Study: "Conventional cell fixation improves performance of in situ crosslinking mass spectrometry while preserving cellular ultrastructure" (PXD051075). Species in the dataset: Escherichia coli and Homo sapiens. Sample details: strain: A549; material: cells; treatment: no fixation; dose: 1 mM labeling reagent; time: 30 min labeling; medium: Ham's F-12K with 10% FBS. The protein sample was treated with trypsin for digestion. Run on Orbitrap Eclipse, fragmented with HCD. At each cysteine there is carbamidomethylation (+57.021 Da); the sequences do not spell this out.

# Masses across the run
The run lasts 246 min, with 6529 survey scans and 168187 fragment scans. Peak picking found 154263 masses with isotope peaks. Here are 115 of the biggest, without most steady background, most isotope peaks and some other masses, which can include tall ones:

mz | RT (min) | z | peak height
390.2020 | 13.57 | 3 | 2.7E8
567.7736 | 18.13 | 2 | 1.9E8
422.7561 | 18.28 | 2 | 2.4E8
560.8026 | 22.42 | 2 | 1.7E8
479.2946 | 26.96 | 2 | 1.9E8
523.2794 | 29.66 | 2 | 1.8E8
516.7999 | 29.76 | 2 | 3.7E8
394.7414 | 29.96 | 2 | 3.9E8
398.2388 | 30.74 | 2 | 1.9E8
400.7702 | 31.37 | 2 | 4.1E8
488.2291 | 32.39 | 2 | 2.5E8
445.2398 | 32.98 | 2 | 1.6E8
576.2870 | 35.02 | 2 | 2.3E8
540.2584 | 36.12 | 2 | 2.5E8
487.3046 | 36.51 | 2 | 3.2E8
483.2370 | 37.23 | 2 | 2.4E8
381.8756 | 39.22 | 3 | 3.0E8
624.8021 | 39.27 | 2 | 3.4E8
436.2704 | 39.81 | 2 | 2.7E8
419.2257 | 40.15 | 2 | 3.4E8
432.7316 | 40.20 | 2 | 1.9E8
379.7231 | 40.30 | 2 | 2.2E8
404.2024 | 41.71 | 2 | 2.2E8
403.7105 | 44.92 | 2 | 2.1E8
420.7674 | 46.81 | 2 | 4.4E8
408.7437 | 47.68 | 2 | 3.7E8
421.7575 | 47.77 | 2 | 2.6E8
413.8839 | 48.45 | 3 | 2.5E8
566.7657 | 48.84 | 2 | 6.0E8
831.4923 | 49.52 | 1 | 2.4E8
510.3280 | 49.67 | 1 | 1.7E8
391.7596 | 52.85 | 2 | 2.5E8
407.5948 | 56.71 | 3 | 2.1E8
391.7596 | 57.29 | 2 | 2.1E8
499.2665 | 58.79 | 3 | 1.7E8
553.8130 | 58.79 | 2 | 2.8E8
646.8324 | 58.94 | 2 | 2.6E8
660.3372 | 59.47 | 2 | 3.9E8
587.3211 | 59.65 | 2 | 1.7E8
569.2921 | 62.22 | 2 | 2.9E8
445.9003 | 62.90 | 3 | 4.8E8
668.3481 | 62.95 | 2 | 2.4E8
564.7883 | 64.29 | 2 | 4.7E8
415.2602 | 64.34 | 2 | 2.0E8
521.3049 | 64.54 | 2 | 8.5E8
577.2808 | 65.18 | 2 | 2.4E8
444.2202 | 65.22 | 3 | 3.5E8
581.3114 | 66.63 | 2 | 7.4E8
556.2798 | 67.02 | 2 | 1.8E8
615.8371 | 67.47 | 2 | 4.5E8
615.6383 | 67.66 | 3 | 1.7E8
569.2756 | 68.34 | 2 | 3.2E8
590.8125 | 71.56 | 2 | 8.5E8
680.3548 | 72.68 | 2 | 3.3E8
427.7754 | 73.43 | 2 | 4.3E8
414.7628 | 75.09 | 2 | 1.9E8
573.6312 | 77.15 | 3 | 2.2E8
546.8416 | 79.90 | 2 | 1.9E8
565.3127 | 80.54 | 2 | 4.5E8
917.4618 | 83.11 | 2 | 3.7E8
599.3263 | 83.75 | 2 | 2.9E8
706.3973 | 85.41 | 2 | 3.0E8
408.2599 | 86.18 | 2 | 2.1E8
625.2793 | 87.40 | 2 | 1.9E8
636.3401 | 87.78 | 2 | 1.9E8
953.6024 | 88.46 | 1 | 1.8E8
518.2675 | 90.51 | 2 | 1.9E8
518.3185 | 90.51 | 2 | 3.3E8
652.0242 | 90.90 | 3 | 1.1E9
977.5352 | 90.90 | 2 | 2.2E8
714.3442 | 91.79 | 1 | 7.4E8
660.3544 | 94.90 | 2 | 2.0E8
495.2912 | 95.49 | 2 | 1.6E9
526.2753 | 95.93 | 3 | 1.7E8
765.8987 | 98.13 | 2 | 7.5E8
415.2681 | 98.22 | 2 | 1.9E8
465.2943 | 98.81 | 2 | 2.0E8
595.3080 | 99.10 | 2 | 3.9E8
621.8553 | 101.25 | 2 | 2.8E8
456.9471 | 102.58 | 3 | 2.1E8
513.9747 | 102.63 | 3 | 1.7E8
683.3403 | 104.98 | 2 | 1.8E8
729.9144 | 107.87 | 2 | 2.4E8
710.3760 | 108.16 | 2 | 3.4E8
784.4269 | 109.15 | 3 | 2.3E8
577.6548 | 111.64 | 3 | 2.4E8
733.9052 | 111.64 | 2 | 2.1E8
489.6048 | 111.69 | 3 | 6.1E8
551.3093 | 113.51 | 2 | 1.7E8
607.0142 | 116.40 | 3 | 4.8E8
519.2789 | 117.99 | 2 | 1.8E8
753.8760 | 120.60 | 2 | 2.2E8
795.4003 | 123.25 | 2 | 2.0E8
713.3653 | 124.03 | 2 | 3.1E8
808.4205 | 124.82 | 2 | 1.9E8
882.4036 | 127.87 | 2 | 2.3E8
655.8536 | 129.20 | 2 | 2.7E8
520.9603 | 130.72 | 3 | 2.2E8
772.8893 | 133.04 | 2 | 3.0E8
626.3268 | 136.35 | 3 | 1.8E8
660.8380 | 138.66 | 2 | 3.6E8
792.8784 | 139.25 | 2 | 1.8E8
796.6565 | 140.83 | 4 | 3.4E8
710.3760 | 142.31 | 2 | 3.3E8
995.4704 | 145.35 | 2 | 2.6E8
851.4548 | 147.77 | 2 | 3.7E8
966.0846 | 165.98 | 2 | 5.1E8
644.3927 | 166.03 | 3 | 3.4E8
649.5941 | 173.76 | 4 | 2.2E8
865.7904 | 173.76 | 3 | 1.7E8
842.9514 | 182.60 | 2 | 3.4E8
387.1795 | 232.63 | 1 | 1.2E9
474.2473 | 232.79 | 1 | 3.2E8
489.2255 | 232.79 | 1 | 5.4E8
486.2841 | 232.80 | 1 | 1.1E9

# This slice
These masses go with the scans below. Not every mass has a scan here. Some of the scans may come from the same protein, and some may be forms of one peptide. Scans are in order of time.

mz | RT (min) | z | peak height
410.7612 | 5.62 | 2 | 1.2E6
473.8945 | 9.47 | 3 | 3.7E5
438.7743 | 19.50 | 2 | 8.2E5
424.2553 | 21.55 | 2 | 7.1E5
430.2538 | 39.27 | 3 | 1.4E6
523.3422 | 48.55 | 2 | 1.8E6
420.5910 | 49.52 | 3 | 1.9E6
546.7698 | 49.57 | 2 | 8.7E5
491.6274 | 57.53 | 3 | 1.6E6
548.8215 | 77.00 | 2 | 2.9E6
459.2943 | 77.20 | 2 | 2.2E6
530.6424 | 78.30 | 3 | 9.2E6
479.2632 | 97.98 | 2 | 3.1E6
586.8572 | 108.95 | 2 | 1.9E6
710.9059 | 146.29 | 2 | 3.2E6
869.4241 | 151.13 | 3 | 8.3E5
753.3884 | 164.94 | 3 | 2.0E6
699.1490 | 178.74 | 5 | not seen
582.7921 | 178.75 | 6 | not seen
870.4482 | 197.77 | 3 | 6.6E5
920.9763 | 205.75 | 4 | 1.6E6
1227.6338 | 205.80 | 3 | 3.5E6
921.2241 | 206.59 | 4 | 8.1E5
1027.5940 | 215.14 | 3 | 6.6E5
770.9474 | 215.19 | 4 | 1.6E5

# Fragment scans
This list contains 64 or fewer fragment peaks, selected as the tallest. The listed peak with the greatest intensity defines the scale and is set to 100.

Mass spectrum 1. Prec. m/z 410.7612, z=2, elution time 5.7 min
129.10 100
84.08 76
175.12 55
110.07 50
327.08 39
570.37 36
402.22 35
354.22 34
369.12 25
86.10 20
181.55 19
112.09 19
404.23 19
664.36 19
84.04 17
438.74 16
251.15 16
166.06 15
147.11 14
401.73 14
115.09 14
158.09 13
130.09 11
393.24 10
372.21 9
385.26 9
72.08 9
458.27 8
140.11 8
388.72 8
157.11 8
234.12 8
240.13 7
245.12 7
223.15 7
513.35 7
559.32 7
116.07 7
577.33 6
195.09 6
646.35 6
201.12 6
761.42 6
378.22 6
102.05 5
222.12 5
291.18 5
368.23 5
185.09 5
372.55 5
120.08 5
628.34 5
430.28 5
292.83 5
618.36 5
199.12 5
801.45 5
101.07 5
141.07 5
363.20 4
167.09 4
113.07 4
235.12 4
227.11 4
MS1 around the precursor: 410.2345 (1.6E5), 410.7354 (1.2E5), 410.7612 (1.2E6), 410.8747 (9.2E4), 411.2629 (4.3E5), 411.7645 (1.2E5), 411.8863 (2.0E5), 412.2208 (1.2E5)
Fragment matches: 175.12 [y1 +R] | 385.26 [y3 +PI] | 513.35 [y4 +K] | 570.37 [y5 +G] | 354.22 [y6 2+ +H] | 251.15 [b2 +LH] | 157.11 [y1-H2O] | 158.09 [y1-NH3] | 368.23 [y3-NH3] | 223.15 [a2] | 84.08 [imm(K-NH3)] | 86.10 [imm(L/I)] | 110.07 [imm(H)] | 112.09 [imm(R-NH3)]
Ranked matches:
1. LHGKPIR (confidence 0.98)
From: Polypyrimidine tract-binding protein 1 (PTBP1, P26599)

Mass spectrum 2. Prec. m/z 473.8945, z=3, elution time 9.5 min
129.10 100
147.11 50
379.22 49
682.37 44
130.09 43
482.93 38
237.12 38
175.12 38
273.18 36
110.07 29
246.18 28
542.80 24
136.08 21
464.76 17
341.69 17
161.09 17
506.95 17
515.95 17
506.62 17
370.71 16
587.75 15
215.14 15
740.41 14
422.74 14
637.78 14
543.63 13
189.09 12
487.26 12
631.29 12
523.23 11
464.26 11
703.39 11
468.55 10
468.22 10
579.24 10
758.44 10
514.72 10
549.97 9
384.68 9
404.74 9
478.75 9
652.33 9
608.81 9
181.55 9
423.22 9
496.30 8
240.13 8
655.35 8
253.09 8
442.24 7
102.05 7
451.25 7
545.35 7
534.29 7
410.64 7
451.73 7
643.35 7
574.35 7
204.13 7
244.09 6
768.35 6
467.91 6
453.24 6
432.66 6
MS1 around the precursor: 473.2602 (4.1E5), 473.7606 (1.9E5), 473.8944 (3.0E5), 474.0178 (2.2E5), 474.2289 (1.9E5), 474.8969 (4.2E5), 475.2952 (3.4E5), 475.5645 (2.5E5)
Fragment matches: 147.11 [y1 +K] | 246.18 [y2 +V] | 652.33 [y5 +YNE] | 631.29 [b5] | 768.35 [b6 +H] | 384.68 [b6 2+] | 523.23 [b8 2+ +YN] | 587.75 [b9 2+ +E] | 129.10 [y1-H2O] | 130.09 [y1-NH3] | 637.78 [y10-NH3 2+] | 240.13 [b2-NH3] | 514.72 [b8-NH3 2+] | 579.24 [b9-NH3 2+] | 468.22 [precursor-NH3 3+] | 102.05 [imm(E)] | 110.07 [imm(H)] | 136.08 [imm(Y)] | 468.55 [precursor-NH3 3+ isotope]
Ranked matches:
1. KQCVDHYNEVK (confidence 0.99)
From: NADH dehydrogenase [ubiquinone] 1 alpha subcomplex subunit 10, mitochondrial (NDUFA10, O95299)

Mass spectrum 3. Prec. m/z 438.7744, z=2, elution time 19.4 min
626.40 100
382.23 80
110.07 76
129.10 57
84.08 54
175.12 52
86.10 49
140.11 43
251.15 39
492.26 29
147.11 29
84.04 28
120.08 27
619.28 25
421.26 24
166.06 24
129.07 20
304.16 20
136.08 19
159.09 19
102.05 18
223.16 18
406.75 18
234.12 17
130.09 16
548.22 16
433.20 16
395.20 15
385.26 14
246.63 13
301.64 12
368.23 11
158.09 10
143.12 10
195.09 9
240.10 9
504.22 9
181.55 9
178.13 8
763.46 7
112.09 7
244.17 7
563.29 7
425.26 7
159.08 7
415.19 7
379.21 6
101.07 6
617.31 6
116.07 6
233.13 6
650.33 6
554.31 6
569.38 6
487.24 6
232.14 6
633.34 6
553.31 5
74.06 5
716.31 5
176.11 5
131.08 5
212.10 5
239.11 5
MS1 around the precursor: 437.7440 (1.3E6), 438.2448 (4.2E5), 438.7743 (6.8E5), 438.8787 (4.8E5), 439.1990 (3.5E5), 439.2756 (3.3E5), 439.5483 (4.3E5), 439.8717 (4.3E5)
Compared with scan 1, the neutral mass is about 56.03 Da heavier. The peaks in common include scan 1's b2, y1 and y3. Shifted by that mass, divided by the ion's charge: that scan's y4 to 569.38, y5 to 626.40, y6 2+ to 382.23.
Fragment matches: 175.12 [y1 +R] | 385.26 [y3 +PI] | 569.38 [y4 +K(+56.03)] | 626.40 [y5 +G] | 763.46 [y6 +H] | 382.23 [y6 2+] | 251.15 [b2 +LH] | 158.09 [y1-NH3] | 368.23 [y3-NH3] | 223.16 [a2] | 379.21 [int(HGK(+56.03))] | 86.10 [imm(L/I)] | 110.07 [imm(H)] | 112.09 [imm(R-NH3)]
Ranked matches:
1. LHGK(+56.03)PIR (confidence 0.90)
From: Polypyrimidine tract-binding protein 1 (PTBP1, P26599)

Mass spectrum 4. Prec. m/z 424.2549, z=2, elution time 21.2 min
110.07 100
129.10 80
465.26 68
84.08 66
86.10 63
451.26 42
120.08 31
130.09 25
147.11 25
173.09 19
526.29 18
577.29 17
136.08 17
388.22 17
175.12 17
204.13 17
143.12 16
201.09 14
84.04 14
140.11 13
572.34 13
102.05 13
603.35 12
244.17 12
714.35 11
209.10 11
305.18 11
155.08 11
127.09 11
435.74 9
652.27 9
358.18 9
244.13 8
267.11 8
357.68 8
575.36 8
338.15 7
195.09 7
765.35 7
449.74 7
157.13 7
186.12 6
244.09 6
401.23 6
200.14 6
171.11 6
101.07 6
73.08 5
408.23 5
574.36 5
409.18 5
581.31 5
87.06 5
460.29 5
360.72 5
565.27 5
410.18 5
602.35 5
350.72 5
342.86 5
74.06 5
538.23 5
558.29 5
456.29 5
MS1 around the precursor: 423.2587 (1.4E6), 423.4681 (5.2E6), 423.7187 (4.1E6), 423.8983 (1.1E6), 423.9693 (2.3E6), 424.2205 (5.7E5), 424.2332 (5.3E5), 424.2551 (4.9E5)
Fragment matches: 147.11 [y1 +K] | 388.22 [y4 +PGS] | 572.34 [y5 +K(+56.03)] | 350.72 [y6 2+ +K] | 460.29 [b3 +FKK(+56.03)] | 129.10 [y1-H2O] | 130.09 [y1-NH3] | 84.08 [imm(K-NH3)] | 120.08 [imm(F)]
Ranked matches:
1. FKK(+56.03)PGSK (confidence 0.40)
From: Polypyrimidine tract-binding protein 1 (PTBP1, P26599) (or a close relative), if the peptide is right

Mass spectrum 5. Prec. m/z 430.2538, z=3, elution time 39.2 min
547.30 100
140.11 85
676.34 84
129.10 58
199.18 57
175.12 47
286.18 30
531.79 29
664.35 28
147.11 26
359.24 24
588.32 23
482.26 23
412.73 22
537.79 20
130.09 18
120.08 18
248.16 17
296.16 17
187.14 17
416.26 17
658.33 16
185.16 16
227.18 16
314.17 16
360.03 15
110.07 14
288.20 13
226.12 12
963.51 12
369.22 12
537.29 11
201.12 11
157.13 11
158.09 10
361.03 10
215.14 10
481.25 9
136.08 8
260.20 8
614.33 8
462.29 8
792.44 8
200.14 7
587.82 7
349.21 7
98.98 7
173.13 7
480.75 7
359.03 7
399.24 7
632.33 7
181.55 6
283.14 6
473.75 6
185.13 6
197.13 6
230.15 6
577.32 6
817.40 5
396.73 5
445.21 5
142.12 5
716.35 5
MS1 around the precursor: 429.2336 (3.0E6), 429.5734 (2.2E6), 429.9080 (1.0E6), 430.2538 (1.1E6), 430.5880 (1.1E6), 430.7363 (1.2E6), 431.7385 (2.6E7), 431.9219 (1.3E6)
Fragment matches: 147.11 [y1 +K] | 248.16 [y2 +T] | 349.21 [y3 +T] | 462.29 [y4 +L] | 577.32 [y5 +D] | 664.35 [y6 +S] | 792.44 [y7 +K] | 396.73 [y7 2+] | 963.51 [y9 +GN] | 482.26 [y9 2+] | 531.79 [y10 2+ +V] | 227.18 [b2 +LL] | 129.10 [y1-H2O] | 130.09 [y1-NH3] | 230.15 [y2-H2O] | 473.75 [y9-NH3 2+] | 199.18 [a2] | 399.24 [int(VGNK)]
Ranked matches:
1. LLVGNKSDLTTK (confidence 0.99)
From: Ras-related protein Rab-1B (RAB1B, Q9H0U4) (or a close relative)

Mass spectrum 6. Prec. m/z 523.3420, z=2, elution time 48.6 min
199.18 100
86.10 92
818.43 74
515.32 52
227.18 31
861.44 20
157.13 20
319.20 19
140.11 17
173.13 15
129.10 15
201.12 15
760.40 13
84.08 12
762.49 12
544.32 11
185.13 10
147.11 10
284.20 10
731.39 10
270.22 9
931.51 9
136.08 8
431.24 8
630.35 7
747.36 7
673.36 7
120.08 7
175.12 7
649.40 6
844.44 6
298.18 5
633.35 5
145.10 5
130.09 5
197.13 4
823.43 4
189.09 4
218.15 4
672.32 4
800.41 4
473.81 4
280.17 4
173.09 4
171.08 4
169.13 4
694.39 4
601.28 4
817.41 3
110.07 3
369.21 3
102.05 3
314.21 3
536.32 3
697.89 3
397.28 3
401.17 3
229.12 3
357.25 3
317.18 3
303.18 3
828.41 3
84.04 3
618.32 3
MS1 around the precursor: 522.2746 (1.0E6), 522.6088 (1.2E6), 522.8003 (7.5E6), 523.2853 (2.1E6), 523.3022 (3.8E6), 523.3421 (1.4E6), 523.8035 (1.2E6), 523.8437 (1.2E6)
Fragment matches: 147.11 [y1 +K] | 536.32 [y4 +FNK] | 649.40 [y5 +L] | 762.49 [y6 +I] | 473.81 [y7 2+ +K(+56.03)] | 284.20 [b2 +VK(+56.03)] | 397.28 [b3 +I] | 129.10 [y1-H2O] | 130.09 [y1-NH3] | 84.08 [imm(K-NH3)] | 86.10 [imm(L/I)] | 120.08 [imm(F)]
Ranked matches:
1. VK(+56.03)ILFNKK (confidence 0.75)
From: Polypyrimidine tract-binding protein 1 (PTBP1, P26599), if the peptide is right

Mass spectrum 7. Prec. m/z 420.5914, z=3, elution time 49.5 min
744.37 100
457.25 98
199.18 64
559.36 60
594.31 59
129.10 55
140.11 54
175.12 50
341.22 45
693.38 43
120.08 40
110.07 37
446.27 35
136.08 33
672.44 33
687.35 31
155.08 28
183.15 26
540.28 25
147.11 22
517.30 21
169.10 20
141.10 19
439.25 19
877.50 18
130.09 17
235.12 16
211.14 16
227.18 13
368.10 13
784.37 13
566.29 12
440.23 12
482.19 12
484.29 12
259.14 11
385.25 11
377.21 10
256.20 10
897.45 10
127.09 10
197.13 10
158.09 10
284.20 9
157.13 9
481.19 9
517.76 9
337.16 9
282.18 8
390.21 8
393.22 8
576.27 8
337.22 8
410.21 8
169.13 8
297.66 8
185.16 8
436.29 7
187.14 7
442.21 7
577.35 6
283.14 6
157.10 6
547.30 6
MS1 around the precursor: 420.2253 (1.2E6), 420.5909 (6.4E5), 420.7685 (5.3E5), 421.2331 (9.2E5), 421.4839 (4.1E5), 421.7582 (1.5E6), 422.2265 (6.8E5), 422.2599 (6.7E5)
Fragment matches: 175.12 [y1 +R] | 457.25 [y4 +PGQ] | 594.31 [y5 +H] | 297.66 [y5 2+] | 693.38 [y6 +V] | 877.50 [y7 +K(+56.03)] | 439.25 [y7 2+] | 517.30 [y9 2+ +GV] | 227.18 [b2 +II] | 284.20 [b3 +G] | 158.09 [y1-NH3] | 440.23 [y4-NH3] | 199.18 [a2] | 256.20 [a3] | 283.14 [int(PGQ)] | 341.22 [int(GVK(+56.03))] | 110.07 [imm(H)]
Ranked matches:
1. IIGVK(+56.03)VHPGQR (confidence 0.90)
From: Extended synaptotagmin-1 (ESYT1, Q9BSJ8)

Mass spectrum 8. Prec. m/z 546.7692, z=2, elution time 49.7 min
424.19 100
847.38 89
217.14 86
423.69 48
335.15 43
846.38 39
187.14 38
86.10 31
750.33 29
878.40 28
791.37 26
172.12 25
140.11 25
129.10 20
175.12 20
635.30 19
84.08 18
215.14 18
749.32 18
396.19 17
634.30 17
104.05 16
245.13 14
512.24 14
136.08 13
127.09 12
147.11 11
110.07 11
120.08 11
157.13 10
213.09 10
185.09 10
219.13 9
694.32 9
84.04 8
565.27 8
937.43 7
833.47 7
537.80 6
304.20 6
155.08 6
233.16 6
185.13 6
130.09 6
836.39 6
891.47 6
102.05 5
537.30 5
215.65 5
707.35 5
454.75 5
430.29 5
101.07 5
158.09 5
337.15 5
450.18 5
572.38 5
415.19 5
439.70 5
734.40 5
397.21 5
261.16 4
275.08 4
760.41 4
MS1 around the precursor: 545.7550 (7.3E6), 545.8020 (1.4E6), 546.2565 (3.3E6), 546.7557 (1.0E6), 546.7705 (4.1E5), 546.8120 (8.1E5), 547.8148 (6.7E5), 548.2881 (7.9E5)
Fragment matches: 175.12 [y1 +R] | 565.27 [y4 +FNE] | 694.32 [y5 +E] | 791.37 [y6 +P] | 396.19 [y6 2+] | 878.40 [y7 +S] | 439.70 [y7 2+] | 215.14 [b2 +TL] | 158.09 [y1-NH3] | 187.14 [a2] | 84.04 [imm(E-H2O)] | 86.10 [imm(L/I)] | 102.05 [imm(E)] | 120.08 [imm(F)]
Ranked matches:
1. TLSPEFNER (confidence 0.99)
From: Extended synaptotagmin-1 (ESYT1, Q9BSJ8)

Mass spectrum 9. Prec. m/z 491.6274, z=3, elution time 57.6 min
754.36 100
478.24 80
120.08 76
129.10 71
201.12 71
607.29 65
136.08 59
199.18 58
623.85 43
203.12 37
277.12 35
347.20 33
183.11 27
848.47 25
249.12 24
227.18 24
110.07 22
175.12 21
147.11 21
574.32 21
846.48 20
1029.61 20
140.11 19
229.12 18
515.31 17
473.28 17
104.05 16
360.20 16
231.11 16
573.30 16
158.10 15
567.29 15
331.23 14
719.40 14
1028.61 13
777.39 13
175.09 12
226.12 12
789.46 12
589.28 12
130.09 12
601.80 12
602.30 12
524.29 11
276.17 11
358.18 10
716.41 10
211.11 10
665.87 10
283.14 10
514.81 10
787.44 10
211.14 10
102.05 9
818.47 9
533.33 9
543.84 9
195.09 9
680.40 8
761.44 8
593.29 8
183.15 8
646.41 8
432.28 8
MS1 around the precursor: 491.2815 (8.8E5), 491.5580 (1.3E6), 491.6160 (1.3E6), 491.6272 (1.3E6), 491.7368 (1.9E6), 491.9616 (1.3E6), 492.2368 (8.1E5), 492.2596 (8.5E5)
Relative to scan 5, the neutral mass is about 184.12 Da heavier. Recurring here: scan 5's b2 and y1. Moved by the same mass: scan 5's y2 to 432.28 (y3 here), y3 to 533.33 (y4 here), y4 to 646.41 (y5 here), y5 to 761.44 (y6 here), y6 to 848.47 (y7 here).
Fragment matches: 147.11 [y1 +K] | 331.23 [y2 +K(+56.03)] | 432.28 [y3 +T] | 533.33 [y4 +T] | 646.41 [y5 +L] | 761.44 [y6 +D] | 848.47 [y7 +S] | 574.32 [y10 2+ +GNK] | 623.85 [y11 2+ +V] | 680.40 [y12 2+ +L] | 227.18 [b2 +LL] | 129.10 [y1-H2O] | 130.09 [y1-NH3] | 199.18 [a2]
Ranked matches:
1. LLVGNKSDLTTK(+56.03)K (confidence 0.90)
From: Ras-related protein Rab-1B (RAB1B, Q9H0U4) (or a close relative)

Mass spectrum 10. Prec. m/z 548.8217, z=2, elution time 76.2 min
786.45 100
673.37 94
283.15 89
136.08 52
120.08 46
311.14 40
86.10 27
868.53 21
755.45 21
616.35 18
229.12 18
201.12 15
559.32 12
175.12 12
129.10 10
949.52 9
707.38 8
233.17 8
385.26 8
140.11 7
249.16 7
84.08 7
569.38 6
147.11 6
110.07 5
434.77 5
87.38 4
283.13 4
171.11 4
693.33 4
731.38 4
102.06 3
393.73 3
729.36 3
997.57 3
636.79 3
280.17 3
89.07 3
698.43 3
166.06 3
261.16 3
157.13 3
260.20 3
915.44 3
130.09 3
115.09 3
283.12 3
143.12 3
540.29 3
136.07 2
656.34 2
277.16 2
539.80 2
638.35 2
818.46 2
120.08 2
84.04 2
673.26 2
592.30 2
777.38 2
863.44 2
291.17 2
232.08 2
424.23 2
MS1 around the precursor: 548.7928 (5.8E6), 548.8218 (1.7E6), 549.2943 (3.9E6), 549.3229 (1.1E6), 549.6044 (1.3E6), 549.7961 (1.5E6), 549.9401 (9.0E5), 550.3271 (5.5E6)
Fragment matches: 175.12 [y1 +R] | 385.26 [y3 +PL] | 569.38 [y4 +K(+56.03)] | 698.43 [y5 +E] | 755.45 [y6 +G] | 868.53 [y7 +L] | 434.77 [y7 2+] | 997.57 [y8 +E] | 229.12 [b2 +VE] | 201.12 [a2] | 84.04 [imm(E-H2O)] | 86.10 [imm(L/I)] | 102.06 [imm(E)]
Ranked matches:
1. VELGEK(+56.03)PLR (confidence 0.90)
From: Extended synaptotagmin-1 (ESYT1, Q9BSJ8)

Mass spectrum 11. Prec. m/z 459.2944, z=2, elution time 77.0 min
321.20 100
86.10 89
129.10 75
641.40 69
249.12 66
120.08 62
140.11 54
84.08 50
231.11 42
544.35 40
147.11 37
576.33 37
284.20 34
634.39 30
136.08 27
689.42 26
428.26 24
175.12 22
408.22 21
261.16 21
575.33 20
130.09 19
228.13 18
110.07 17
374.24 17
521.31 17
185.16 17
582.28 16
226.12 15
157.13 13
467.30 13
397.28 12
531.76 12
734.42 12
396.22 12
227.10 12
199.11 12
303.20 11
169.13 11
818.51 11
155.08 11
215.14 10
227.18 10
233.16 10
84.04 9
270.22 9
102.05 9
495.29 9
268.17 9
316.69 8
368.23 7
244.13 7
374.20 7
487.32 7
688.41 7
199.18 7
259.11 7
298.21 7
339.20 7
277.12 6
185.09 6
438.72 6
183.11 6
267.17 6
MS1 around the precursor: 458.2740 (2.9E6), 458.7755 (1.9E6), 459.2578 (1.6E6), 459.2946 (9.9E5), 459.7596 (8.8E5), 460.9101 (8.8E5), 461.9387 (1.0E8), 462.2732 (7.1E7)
Fragment matches: 147.11 [y1 +K] | 261.16 [y2 +N] | 408.22 [y3 +F] | 521.31 [y4 +L] | 634.39 [y5 +I] | 818.51 [y6 +K(+56.03)] | 284.20 [b2 +VK(+56.03)] | 397.28 [b3 +I] | 129.10 [y1-H2O] | 130.09 [y1-NH3] | 244.13 [y2-NH3] | 267.17 [b2-NH3] | 84.08 [imm(K-NH3)] | 86.10 [imm(L/I)] | 120.08 [imm(F)]
Ranked matches:
1. VK(+56.03)ILFNK (confidence 0.90)
From: Polypyrimidine tract-binding protein 1 (PTBP1, P26599)

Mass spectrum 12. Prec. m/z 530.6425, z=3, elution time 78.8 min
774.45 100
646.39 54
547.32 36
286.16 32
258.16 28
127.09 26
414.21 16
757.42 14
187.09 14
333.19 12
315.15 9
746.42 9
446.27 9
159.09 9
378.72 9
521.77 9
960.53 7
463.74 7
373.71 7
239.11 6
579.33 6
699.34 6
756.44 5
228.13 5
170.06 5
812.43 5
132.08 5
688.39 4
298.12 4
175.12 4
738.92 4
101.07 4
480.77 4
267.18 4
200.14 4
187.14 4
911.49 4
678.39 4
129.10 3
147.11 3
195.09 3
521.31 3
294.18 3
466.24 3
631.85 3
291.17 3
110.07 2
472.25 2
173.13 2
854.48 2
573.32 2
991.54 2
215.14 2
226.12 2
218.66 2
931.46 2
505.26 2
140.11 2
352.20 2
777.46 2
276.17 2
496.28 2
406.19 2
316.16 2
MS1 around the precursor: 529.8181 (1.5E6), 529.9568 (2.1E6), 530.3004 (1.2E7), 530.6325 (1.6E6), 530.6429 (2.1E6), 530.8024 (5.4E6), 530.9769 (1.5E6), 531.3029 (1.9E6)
Fragment matches: 175.12 [y1 +R] | 854.48 [y7] | 991.54 [y8 +H] | 496.28 [y8 2+] | 631.85 [y10 2+ +SK(+56.03)] | 688.39 [y11 2+ +L] | 738.92 [y12 2+ +T] | 215.14 [b2 +IT] | 960.53 [b8-H2O] | 480.77 [b8-H2O 2+] | 187.14 [a2] | 101.07 [imm(Q)] | 110.07 [imm(H)]
Ranked matches:
1. ITLSK(+56.03)HQNVQLPR (confidence 0.30)
From: Polypyrimidine tract-binding protein 1 (PTBP1, P26599), if the peptide is right

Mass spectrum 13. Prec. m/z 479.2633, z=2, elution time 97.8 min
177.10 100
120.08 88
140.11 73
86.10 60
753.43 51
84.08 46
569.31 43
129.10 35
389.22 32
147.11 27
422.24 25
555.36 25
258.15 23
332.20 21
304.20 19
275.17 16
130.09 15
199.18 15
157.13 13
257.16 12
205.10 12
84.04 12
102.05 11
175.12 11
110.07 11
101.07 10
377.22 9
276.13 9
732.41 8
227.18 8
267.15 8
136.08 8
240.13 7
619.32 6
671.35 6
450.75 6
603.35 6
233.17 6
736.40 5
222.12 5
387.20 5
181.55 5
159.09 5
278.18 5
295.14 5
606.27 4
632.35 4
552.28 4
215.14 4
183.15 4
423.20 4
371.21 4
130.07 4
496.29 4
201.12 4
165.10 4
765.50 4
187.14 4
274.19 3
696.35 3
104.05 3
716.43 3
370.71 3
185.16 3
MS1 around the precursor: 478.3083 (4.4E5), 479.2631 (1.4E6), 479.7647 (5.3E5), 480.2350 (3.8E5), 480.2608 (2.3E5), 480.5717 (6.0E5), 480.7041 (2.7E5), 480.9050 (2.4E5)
Fragment matches: 147.11 [y1 +K] | 275.17 [y2 +Q] | 422.24 [y3 +F] | 569.31 [y4 +F] | 753.43 [y5 +K(+56.03)] | 377.22 [y5 2+] | 450.75 [y6 2+ +F] | 205.10 [b2 +GF] | 389.22 [b3 +K(+56.03)] | 129.10 [y1-H2O] | 130.09 [y1-NH3] | 257.16 [y2-H2O] | 258.15 [y2-NH3] | 552.28 [y4-NH3] | 736.40 [y5-NH3] | 371.21 [b3-H2O] | 177.10 [a2] | 267.15 [int(FF-CO)] | 276.13 [int(FQ)] | 295.14 [int(FF)] | 304.20 [int(FK(+56.03)-CO)] | 332.20 [int(FK(+56.03))] | 423.20 [int(FFQ)] | 84.04 [imm(Q-NH3)] | 84.08 [imm(K-NH3)] | 101.07 [imm(Q)] | 120.08 [imm(F)]
Ranked matches:
1. GFK(+56.03)FFQK (confidence 0.90)
From: Polypyrimidine tract-binding protein 1 (PTBP1, P26599)

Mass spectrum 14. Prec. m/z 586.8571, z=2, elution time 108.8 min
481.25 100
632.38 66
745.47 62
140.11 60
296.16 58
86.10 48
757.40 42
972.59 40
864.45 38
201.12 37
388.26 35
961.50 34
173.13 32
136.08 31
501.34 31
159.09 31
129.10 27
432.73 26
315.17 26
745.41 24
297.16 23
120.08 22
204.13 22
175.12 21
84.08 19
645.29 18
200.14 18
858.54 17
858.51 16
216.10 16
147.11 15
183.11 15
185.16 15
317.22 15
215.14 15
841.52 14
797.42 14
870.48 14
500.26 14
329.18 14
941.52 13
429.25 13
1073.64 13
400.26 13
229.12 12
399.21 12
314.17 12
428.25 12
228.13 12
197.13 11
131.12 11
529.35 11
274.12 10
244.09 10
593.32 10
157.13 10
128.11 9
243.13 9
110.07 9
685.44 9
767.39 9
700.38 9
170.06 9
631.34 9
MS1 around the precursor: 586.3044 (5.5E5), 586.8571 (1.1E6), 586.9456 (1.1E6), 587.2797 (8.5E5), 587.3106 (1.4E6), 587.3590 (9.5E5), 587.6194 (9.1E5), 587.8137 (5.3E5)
Fragment matches: 147.11 [y1 +K] | 204.13 [y2 +G] | 388.26 [y3 +K(+56.03)] | 501.34 [y4 +L] | 632.38 [y5 +M] | 745.47 [y6 +L] | 858.54 [y7 +L] | 972.59 [y8 +N] | 1073.64 [y9 +T] | 201.12 [b2 +VT] | 315.17 [b3 +N] | 428.25 [b4 +L] | 129.10 [y1-H2O] | 841.52 [y7-NH3] | 183.11 [b2-H2O] | 297.16 [b3-H2O] | 173.13 [a2] | 400.26 [a4] | 329.18 [int(TNL)] | 429.25 [int(MLK(+56.03))] | 84.08 [imm(K-NH3)] | 86.10 [imm(L/I)]
Ranked matches:
1. VTNLLMLK(+56.03)GK (confidence 0.85)
From: Polypyrimidine tract-binding protein 1 (PTBP1, P26599) (or a close relative)

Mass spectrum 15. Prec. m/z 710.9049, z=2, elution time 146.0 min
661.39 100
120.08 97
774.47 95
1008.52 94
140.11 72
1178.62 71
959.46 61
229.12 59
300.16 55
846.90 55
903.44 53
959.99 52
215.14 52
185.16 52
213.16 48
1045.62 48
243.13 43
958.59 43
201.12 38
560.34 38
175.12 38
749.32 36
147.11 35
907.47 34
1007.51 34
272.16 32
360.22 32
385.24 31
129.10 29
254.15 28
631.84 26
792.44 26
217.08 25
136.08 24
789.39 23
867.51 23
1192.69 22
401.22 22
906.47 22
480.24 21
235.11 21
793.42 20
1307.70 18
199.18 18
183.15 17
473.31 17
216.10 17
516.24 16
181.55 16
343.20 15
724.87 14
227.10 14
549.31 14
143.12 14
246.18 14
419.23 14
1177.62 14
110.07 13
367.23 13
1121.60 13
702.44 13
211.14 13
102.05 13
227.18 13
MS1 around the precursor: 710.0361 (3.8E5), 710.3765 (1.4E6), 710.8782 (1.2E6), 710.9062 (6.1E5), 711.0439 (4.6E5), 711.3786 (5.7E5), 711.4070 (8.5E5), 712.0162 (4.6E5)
Fragment matches: 147.11 [y1 +K] | 246.18 [y2 +V] | 360.22 [y3 +N] | 473.31 [y4 +L] | 560.34 [y5 +S] | 661.39 [y6 +T] | 774.47 [y7 +L] | 958.59 [y8 +K(+56.03)] | 1045.62 [y9 +S] | 1192.69 [y10 +F] | 229.12 [b2 +ID] | 129.10 [y1-H2O] | 343.20 [y3-NH3] | 201.12 [a2] | 367.23 [int(SK(+56.03)L-H2O)] | 385.24 [int(SK(+56.03)L)] | 401.22 [int(FSK(+56.03)-H2O)] | 419.23 [int(FSK(+56.03))] | 120.08 [imm(F)]
Ranked matches:
1. IDFSK(+56.03)LTSLNVK (confidence 0.90)
From: Polypyrimidine tract-binding protein 1 (PTBP1, P26599) (or a close relative)

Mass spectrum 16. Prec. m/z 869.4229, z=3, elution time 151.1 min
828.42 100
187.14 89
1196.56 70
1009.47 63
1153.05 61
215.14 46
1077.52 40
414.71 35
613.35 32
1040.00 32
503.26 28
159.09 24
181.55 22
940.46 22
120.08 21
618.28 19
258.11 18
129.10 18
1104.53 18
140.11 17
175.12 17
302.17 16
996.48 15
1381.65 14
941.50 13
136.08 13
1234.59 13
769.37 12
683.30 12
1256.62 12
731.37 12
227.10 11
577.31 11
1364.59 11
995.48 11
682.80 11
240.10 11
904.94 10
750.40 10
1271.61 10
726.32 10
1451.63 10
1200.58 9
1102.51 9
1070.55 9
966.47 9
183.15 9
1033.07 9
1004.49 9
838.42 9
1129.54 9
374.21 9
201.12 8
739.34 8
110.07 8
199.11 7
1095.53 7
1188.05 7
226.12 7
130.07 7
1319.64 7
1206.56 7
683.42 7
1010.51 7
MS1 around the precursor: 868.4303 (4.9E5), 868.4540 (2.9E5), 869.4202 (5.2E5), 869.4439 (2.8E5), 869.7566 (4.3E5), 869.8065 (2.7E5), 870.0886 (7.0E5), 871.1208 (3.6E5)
Against scan 8, the neutral mass is about 1513.72 Da heavier. Shared peaks include scan 8's b2 and y1. Moved by the same mass, divided by the ion's charge: scan 8's y6 2+ to 1153.05 (y18 2+ here), y7 2+ to 1196.56 (y19 2+ here).
Fragment matches: 175.12 [y1 +R] | 374.21 [y3 +AQ] | 503.26 [y4 +E] | 618.28 [y5 +D] | 731.37 [y6 +L] | 828.42 [y7 +P] | 414.71 [y7 2+] | 941.50 [y8 +L] | 1070.55 [y9 +E] | 1256.62 [y10 +W] | 966.47 [y15 2+] | 1040.00 [y16 2+ +F] | 1104.53 [y17 2+ +E] | 1153.05 [y18 2+ +P] | 1196.56 [y19 2+ +S] | 215.14 [b2 +TL] | 302.17 [b3 +S] | 1188.05 [y19-NH3 2+] | 187.14 [a2] | 199.11 [int(PE-CO)] | 201.12 [int(LS)] | 227.10 [int(PE)] | 120.08 [imm(F)] | 159.09 [imm(W)]
Ranked matches:
1. TLSPEFNERFEWELPLDEAQR (confidence 0.99)
From: Extended synaptotagmin-1 (ESYT1, Q9BSJ8)

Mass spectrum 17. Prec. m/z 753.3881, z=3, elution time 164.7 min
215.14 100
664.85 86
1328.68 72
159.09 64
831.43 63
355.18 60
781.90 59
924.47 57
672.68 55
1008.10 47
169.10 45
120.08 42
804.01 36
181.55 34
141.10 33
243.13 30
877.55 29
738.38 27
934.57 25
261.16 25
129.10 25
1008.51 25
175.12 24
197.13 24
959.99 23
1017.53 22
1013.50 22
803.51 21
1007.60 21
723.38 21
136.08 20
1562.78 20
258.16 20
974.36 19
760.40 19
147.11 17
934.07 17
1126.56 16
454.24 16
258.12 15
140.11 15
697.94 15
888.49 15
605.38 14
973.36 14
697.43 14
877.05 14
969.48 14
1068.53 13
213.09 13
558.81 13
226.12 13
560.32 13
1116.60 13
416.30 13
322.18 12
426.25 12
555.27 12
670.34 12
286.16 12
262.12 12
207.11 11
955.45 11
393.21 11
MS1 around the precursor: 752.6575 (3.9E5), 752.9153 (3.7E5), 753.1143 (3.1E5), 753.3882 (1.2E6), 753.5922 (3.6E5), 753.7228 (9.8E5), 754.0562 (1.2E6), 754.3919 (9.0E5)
Fragment matches: 147.11 [y1 +K] | 261.16 [y2 +N] | 560.32 [y4 +WL] | 760.40 [y6 +AE] | 888.49 [y7 +K] | 1017.53 [y8 +E] | 1116.60 [y9 +V] | 558.81 [y9 2+] | 1328.68 [y11 +PD] | 664.85 [y11 2+] | 738.38 [y12 2+ +F] | 1562.78 [y13 +S] | 781.90 [y13 2+] | 831.43 [y14 2+ +V] | 924.47 [y15 2+ +W] | 959.99 [y16 2+ +A] | 1008.51 [y17 2+ +P] | 672.68 [y17 3+] | 243.13 [b2 +EL] | 129.10 [y1-H2O] | 322.18 [b3-H2O] | 393.21 [b4-H2O] | 215.14 [a2] | 141.10 [int(PA-CO)] | 169.10 [int(PA)] | 213.09 [int(PD)] | 258.12 [int(AW)] | 258.16 [int(WV-CO)] | 286.16 [int(WV)] | 355.18 [int(PAW)] | 454.24 [int(PAWV)] | 120.08 [imm(F)] | 159.09 [imm(W)]
Ranked matches:
1. ELPAWVSFPDVEKAEWLNK (confidence 0.99)
From: Extended synaptotagmin-1 (ESYT1, Q9BSJ8)

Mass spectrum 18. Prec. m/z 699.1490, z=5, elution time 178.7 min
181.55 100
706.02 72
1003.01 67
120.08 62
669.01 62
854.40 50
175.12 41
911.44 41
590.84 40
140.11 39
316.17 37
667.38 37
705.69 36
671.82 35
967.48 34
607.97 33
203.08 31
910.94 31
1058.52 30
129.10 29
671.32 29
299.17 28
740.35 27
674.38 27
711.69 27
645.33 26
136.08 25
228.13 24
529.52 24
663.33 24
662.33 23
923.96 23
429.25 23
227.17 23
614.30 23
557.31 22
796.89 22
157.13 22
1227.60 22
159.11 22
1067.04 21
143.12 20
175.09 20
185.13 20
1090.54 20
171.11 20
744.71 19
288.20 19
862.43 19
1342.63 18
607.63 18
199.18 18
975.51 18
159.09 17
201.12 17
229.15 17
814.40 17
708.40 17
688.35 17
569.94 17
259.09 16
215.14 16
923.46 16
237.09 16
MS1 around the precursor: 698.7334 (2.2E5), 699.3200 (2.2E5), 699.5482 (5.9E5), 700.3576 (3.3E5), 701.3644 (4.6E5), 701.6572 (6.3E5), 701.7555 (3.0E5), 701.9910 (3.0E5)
Fragment matches: 175.12 [y1 +R] | 288.20 [y2 +L] | 862.43 [y7] | 975.51 [y8 +L] | 1090.54 [y9 +D] | 1227.60 [y10 +H] | 614.30 [y10 2+] | 1342.63 [y11 +N(+0.98)] | 671.82 [y11 2+] | 740.35 [y12 2+ +H] | 796.89 [y13 2+ +L] | 854.40 [y14 2+ +D] | 569.94 [y14 3+] | 910.94 [y15 2+ +I] | 607.63 [y15 3+] | 967.48 [y16 2+ +L] | 645.33 [y16 3+] | 1003.01 [y17 2+ +A] | 669.01 [y17 3+] | 1067.04 [y18 2+ +Q] | 711.69 [y18 3+] | 744.71 [y19 3+ +V] | 203.08 [b2 +MA] | 316.17 [b3 +L] | 429.25 [b4 +I] | 557.31 [b5 +Q] | 688.35 [b6 +M] | 1058.52 [y18-NH3 2+] | 671.32 [b6-NH3] | 814.40 [b8-H2O] | 175.09 [a2] | 143.12 [int(AV-CO)] | 157.13 [int(AL-CO)] | 171.11 [int(AV)] | 185.13 [int(AL)] | 199.18 [int(LI-CO)] | 227.17 [int(LI)] | 228.13 [int(VQ)] | 259.09 [int(EE)] | 299.17 [int(AVQ)] | 607.97 [y15 3+ isotope] | 911.44 [y15 2+ isotope]
Ranked matches:
1. MALIQMGSVEEAVQALIDLHN(+0.98)HDLGENHHLR (confidence 0.99)
From: Polypyrimidine tract-binding protein 1 (PTBP1, P26599)

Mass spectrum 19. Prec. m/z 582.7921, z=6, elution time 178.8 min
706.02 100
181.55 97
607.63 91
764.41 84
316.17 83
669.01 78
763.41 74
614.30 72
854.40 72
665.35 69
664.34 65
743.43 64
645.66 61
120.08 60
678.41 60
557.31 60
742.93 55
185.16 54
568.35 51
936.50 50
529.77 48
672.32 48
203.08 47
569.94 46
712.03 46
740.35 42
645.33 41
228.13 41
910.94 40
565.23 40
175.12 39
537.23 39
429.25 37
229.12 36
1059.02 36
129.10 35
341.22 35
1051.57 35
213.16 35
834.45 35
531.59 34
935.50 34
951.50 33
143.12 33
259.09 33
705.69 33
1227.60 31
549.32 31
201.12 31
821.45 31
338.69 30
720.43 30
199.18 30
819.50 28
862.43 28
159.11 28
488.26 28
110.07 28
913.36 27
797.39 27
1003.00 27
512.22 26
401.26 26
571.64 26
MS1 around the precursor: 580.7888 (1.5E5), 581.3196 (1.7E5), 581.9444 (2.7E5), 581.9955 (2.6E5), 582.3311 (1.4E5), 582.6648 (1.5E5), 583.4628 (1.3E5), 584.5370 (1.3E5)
The same neutral mass as scan 18, in a different charge state and at about the same time. Recurring here: scan 18's y12 2+, y14 2+, y14 3+, y15 2+, y15 3+, y16 3+, y17 2+ and y17 3+.
Fragment matches: 175.12 [y1 +R] | 338.69 [y5 2+] | 862.43 [y7 +GE] | 488.26 [y8 2+ +L] | 1227.60 [y10 +HD] | 614.30 [y10 2+] | 740.35 [y12 2+ +HN(+0.98)] | 531.59 [y13 3+ +L] | 854.40 [y14 2+ +D] | 569.94 [y14 3+] | 910.94 [y15 2+ +I] | 607.63 [y15 3+] | 645.33 [y16 3+ +L] | 1003.00 [y17 2+ +A] | 669.01 [y17 3+] | 203.08 [b2 +MA] | 316.17 [b3 +L] | 429.25 [b4 +I] | 557.31 [b5 +Q] | 401.26 [a4] | 110.07 [imm(H)] | 645.66 [y16 3+ isotope]
Ranked matches:
1. MALIQMGSVEEAVQALIDLHN(+0.98)HDLGENHHLR (confidence 0.98)
From: Polypyrimidine tract-binding protein 1 (PTBP1, P26599)

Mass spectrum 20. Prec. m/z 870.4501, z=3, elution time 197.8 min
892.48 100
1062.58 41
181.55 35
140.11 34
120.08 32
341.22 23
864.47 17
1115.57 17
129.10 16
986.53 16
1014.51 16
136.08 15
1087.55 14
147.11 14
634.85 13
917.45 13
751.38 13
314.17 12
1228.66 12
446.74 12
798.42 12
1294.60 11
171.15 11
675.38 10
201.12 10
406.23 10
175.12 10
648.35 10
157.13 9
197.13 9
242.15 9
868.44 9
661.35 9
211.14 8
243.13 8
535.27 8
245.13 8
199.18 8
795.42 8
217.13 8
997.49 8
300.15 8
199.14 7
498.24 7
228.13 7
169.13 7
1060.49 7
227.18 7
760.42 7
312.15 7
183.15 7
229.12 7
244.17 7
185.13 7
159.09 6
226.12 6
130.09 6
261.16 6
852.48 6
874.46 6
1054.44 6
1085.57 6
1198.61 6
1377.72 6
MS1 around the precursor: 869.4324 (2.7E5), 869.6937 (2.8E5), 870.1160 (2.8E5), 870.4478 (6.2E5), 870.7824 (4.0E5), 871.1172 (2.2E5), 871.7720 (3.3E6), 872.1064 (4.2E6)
Fragment matches: 147.11 [y1 +K] | 406.23 [y4 +TSA] | 535.27 [y5 +E] | 648.35 [y6 +L] | 795.42 [y7 +F] | 892.48 [y8 +P] | 446.74 [y8 2+] | 1062.58 [y10 +GI] | 1377.72 [y13 +DSL] | 798.42 [y15 2+ +FA] | 199.14 [b2 +VV] | 314.17 [b3 +D] | 1014.51 [b9] | 129.10 [y1-H2O] | 130.09 [y1-NH3] | 201.12 [y2-NH3] | 874.46 [y8-H2O] | 868.44 [b8-NH3] | 997.49 [b9-NH3] | 171.15 [a2] | 183.15 [int(IP-CO)] | 211.14 [int(IP)] | 217.13 [int(PF-CO)] | 243.13 [int(LE)] | 245.13 [int(PF)] | 261.16 [int(FL)] | 120.08 [imm(F)]
Ranked matches:
1. VVDNTTAK(+56.03)EFADSLGIPFLETSAK (confidence 0.40)
From: Ras-related protein Rab-1B (RAB1B, Q9H0U4) (or a close relative), if the peptide is right

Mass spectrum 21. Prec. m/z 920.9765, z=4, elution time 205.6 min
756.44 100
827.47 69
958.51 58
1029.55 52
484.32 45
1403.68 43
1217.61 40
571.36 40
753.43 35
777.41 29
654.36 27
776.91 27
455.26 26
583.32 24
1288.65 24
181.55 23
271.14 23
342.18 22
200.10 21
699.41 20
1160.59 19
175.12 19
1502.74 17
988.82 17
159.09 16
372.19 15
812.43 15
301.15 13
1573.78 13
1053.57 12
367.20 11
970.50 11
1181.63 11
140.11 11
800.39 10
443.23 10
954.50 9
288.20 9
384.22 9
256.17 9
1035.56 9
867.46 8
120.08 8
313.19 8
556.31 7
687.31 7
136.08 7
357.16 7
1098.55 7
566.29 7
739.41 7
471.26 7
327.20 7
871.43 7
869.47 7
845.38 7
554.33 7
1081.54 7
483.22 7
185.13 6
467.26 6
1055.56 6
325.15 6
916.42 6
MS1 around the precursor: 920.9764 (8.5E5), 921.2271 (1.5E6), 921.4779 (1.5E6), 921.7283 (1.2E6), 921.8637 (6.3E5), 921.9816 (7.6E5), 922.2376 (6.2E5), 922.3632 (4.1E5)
Fragment matches: 175.12 [y1 +R] | 288.20 [y2 +L] | 484.32 [y4 +PV] | 571.36 [y5 +S] | 699.41 [y6 +Q] | 756.44 [y7 +G] | 827.47 [y8 +A] | 958.51 [y9 +M] | 1029.55 [y10 +A] | 1160.59 [y11 +M] | 1217.61 [y12 +G] | 1288.65 [y13 +A] | 1403.68 [y14 +D] | 1502.74 [y15 +V] | 1573.78 [y16 +A] | 200.10 [b2 +AQ] | 271.14 [b3 +A] | 342.18 [b4 +A] | 455.26 [b5 +L] | 583.32 [b6 +Q] | 654.36 [b7 +A] | 753.43 [b8 +V] | 867.46 [b9 +N] | 954.50 [b10 +S] | 1053.57 [b11 +V] | 1181.63 [b12 +Q] | 554.33 [y5-NH3] | 739.41 [y7-NH3] | 325.15 [b4-NH3] | 566.29 [b6-NH3] | 1035.56 [b11-H2O] | 185.13 [int(AL)] | 256.17 [int(AAL)] | 301.15 [int(VNS)] | 313.19 [int(ALQ)] | 327.20 [int(ALAA)] | 372.19 [int(AVNS)] | 384.22 [int(QAAL)]
Ranked matches:
1. AQAALQAVNSVQSGNLALAASAAAVDAGMAMAGQSPVLR (confidence 0.99)
From: Polypyrimidine tract-binding protein 1 (PTBP1, P26599)

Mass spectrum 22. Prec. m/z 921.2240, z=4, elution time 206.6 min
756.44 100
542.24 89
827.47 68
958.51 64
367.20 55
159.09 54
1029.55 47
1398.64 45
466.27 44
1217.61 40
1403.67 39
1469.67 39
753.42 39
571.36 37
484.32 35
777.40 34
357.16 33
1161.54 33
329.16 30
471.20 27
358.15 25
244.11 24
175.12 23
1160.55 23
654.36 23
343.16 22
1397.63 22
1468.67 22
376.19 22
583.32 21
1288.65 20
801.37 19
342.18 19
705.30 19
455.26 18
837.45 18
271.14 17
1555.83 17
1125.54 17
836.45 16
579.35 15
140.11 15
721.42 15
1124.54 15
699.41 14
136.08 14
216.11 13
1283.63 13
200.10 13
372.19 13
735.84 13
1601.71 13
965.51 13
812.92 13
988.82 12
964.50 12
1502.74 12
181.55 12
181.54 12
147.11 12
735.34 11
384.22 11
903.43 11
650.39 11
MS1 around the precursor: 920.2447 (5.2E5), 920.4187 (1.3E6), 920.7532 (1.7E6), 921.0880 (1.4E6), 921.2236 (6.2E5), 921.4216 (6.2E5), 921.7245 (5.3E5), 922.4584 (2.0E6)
Fragment matches: 175.12 [y1 +R] | 484.32 [y4 +PVL] | 571.36 [y5 +S] | 699.41 [y6 +Q] | 756.44 [y7 +G] | 827.47 [y8 +A] | 958.51 [y9 +M] | 1029.55 [y10 +A] | 1217.61 [y12 +GM] | 1288.65 [y13 +A] | 1403.67 [y14 +D] | 1502.74 [y15 +V] | 200.10 [b2 +AQ] | 271.14 [b3 +A] | 342.18 [b4 +A] | 455.26 [b5 +L] | 583.32 [b6 +Q] | 654.36 [b7 +A] | 753.42 [b8 +V] | 343.16 [int(VDAG)] | 372.19 [int(AVNS)] | 384.22 [int(QAAL)]
Ranked matches:
1. AQAALQAVNSVQSGN(+0.98)LALAASAAAVDAGMAMAGQSPVLR (confidence 0.40)
2. AQAALQAVN(+0.98)SVQSGNLALAASAAAVDAGMAMAGQSPVLR (confidence 0.40)
3. AQAALQAVNSVQ(+0.98)SGNLALAASAAAVDAGMAMAGQSPVLR (confidence 0.10)
Too few site-determining ions to place the modification firmly.
From: Polypyrimidine tract-binding protein 1 (PTBP1, P26599)

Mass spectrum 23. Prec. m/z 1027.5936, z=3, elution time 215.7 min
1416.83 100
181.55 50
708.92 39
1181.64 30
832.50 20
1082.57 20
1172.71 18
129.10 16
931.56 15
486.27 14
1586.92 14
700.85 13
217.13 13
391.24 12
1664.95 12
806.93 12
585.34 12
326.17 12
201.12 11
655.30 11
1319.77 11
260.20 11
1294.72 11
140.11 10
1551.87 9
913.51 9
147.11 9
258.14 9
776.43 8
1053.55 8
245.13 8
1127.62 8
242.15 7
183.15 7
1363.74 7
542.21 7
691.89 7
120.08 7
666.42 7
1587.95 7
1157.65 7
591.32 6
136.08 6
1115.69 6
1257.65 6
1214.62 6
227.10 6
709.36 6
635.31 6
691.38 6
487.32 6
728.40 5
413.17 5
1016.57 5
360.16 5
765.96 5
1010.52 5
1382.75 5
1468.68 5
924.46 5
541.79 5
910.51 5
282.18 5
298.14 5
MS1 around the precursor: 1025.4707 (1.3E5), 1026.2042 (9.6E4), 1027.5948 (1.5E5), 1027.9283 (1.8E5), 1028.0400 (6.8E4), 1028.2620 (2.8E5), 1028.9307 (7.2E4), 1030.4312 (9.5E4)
Fragment matches: 147.11 [y1 +K] | 260.20 [y2 +L] | 391.24 [y3 +M] | 832.50 [y7] | 931.56 [y8 +V] | 1115.69 [y9 +K(+56.03)] | 1172.71 [y10 +G] | 1319.77 [y11 +F] | 1416.83 [y12 +P] | 708.92 [y12 2+] | 1586.92 [y14 +GL] | 666.42 [b6] | 1082.57 [b10] | 541.79 [b10 2+] | 1181.64 [b11 +V] | 591.32 [b11 2+] | 1294.72 [b12 +I] | 691.38 [b13 2+ +S] | 1551.87 [b15 +LG] | 776.43 [b15 2+] | 1664.95 [b16 +L] | 129.10 [y1-H2O] | 1363.74 [b13-H2O] | 201.12 [int(VT)] | 217.13 [int(PF-CO)] | 242.15 [int(GK(+56.03))] | 245.13 [int(PF)] | 258.14 [int(SLG)] | 326.17 [int(PID)] | 486.27 [int(PFGK(+56.03))] | 585.34 [int(PFGK(+56.03)V)] | 120.08 [imm(F)] | 691.89 [b13 2+ isotope]
Ranked matches:
1. KLPIDVTEGEVISLGLPFGK(+56.03)VTNLLMLK (confidence 0.90)
From: Polypyrimidine tract-binding protein 1 (PTBP1, P26599)

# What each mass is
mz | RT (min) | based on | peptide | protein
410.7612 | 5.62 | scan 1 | LHGKPIR | PTBP1
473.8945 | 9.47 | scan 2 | KQCVDHYNEVK | NDUFA10
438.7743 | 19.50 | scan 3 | LHGK(+56.03)PIR | PTBP1
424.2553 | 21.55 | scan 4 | FKK(+56.03)PGSK (only a guess) | PTBP1 (or a close relative), if the peptide is right
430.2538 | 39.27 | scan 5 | LLVGNKSDLTTK | RAB1B (or a close relative)
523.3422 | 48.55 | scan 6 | VK(+56.03)ILFNKK (uncertain) | PTBP1, if the peptide is right
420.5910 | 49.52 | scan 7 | IIGVK(+56.03)VHPGQR | ESYT1
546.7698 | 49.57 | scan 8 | TLSPEFNER | ESYT1
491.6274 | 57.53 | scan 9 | LLVGNKSDLTTK(+56.03)K | RAB1B (or a close relative)
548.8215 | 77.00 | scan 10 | VELGEK(+56.03)PLR | ESYT1
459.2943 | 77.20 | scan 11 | VK(+56.03)ILFNK | PTBP1
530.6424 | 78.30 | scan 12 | ITLSK(+56.03)HQNVQLPR (only a guess) | PTBP1, if the peptide is right
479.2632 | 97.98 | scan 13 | GFK(+56.03)FFQK | PTBP1
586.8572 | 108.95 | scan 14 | VTNLLMLK(+56.03)GK | PTBP1 (or a close relative)
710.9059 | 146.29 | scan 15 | IDFSK(+56.03)LTSLNVK | PTBP1 (or a close relative)
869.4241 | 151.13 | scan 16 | TLSPEFNERFEWELPLDEAQR | ESYT1
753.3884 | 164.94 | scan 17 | ELPAWVSFPDVEKAEWLNK | ESYT1
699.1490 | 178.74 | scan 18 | MALIQMGSVEEAVQALIDLHN(+0.98)HDLGENHHLR | PTBP1
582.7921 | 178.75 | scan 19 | MALIQMGSVEEAVQALIDLHN(+0.98)HDLGENHHLR | PTBP1
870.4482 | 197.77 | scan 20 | VVDNTTAK(+56.03)EFADSLGIPFLETSAK (only a guess) | RAB1B (or a close relative), if the peptide is right
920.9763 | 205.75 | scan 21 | AQAALQAVNSVQSGNLALAASAAAVDAGMAMAGQSPVLR | PTBP1
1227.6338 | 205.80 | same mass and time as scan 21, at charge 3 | AQAALQAVNSVQSGNLALAASAAAVDAGMAMAGQSPVLR | PTBP1
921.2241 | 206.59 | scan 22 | AQAALQAVNSVQSGN(+0.98)LALAASAAAVDAGMAMAGQSPVLR (site uncertain) | PTBP1
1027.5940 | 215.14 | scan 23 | KLPIDVTEGEVISLGLPFGK(+56.03)VTNLLMLK | PTBP1
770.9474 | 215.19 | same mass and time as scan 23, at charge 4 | KLPIDVTEGEVISLGLPFGK(+56.03)VTNLLMLK | PTBP1

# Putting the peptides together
- Scans 1, 3, 11, 13, 14, 15, 18, 19, 21, 22 and 23: 8 peptides of Polypyrimidine tract-binding protein 1 (PTBP1, P26599). These scans cover residues 65-94, 147-185, 255-266, 393-399, 425-431, 509-515 and 519-549 of its 557 residues. 2 of the peptides could also come from a close relative. Scans 4, 6 and 12 may belong here too.
- Scans 5 and 9: 2 peptides of Ras-related protein Rab-1B (RAB1B, Q9H0U4). These scans cover residues 117-129 of its 201 residues. Each could also come from a close relative. Scan 20 may belong here too.
- Scans 7, 8, 10, 16 and 17: 5 peptides of Extended synaptotagmin-1 (ESYT1, Q9BSJ8). These scans cover residues 126-144, 184-203 and 1032-1052 of its 1104 residues.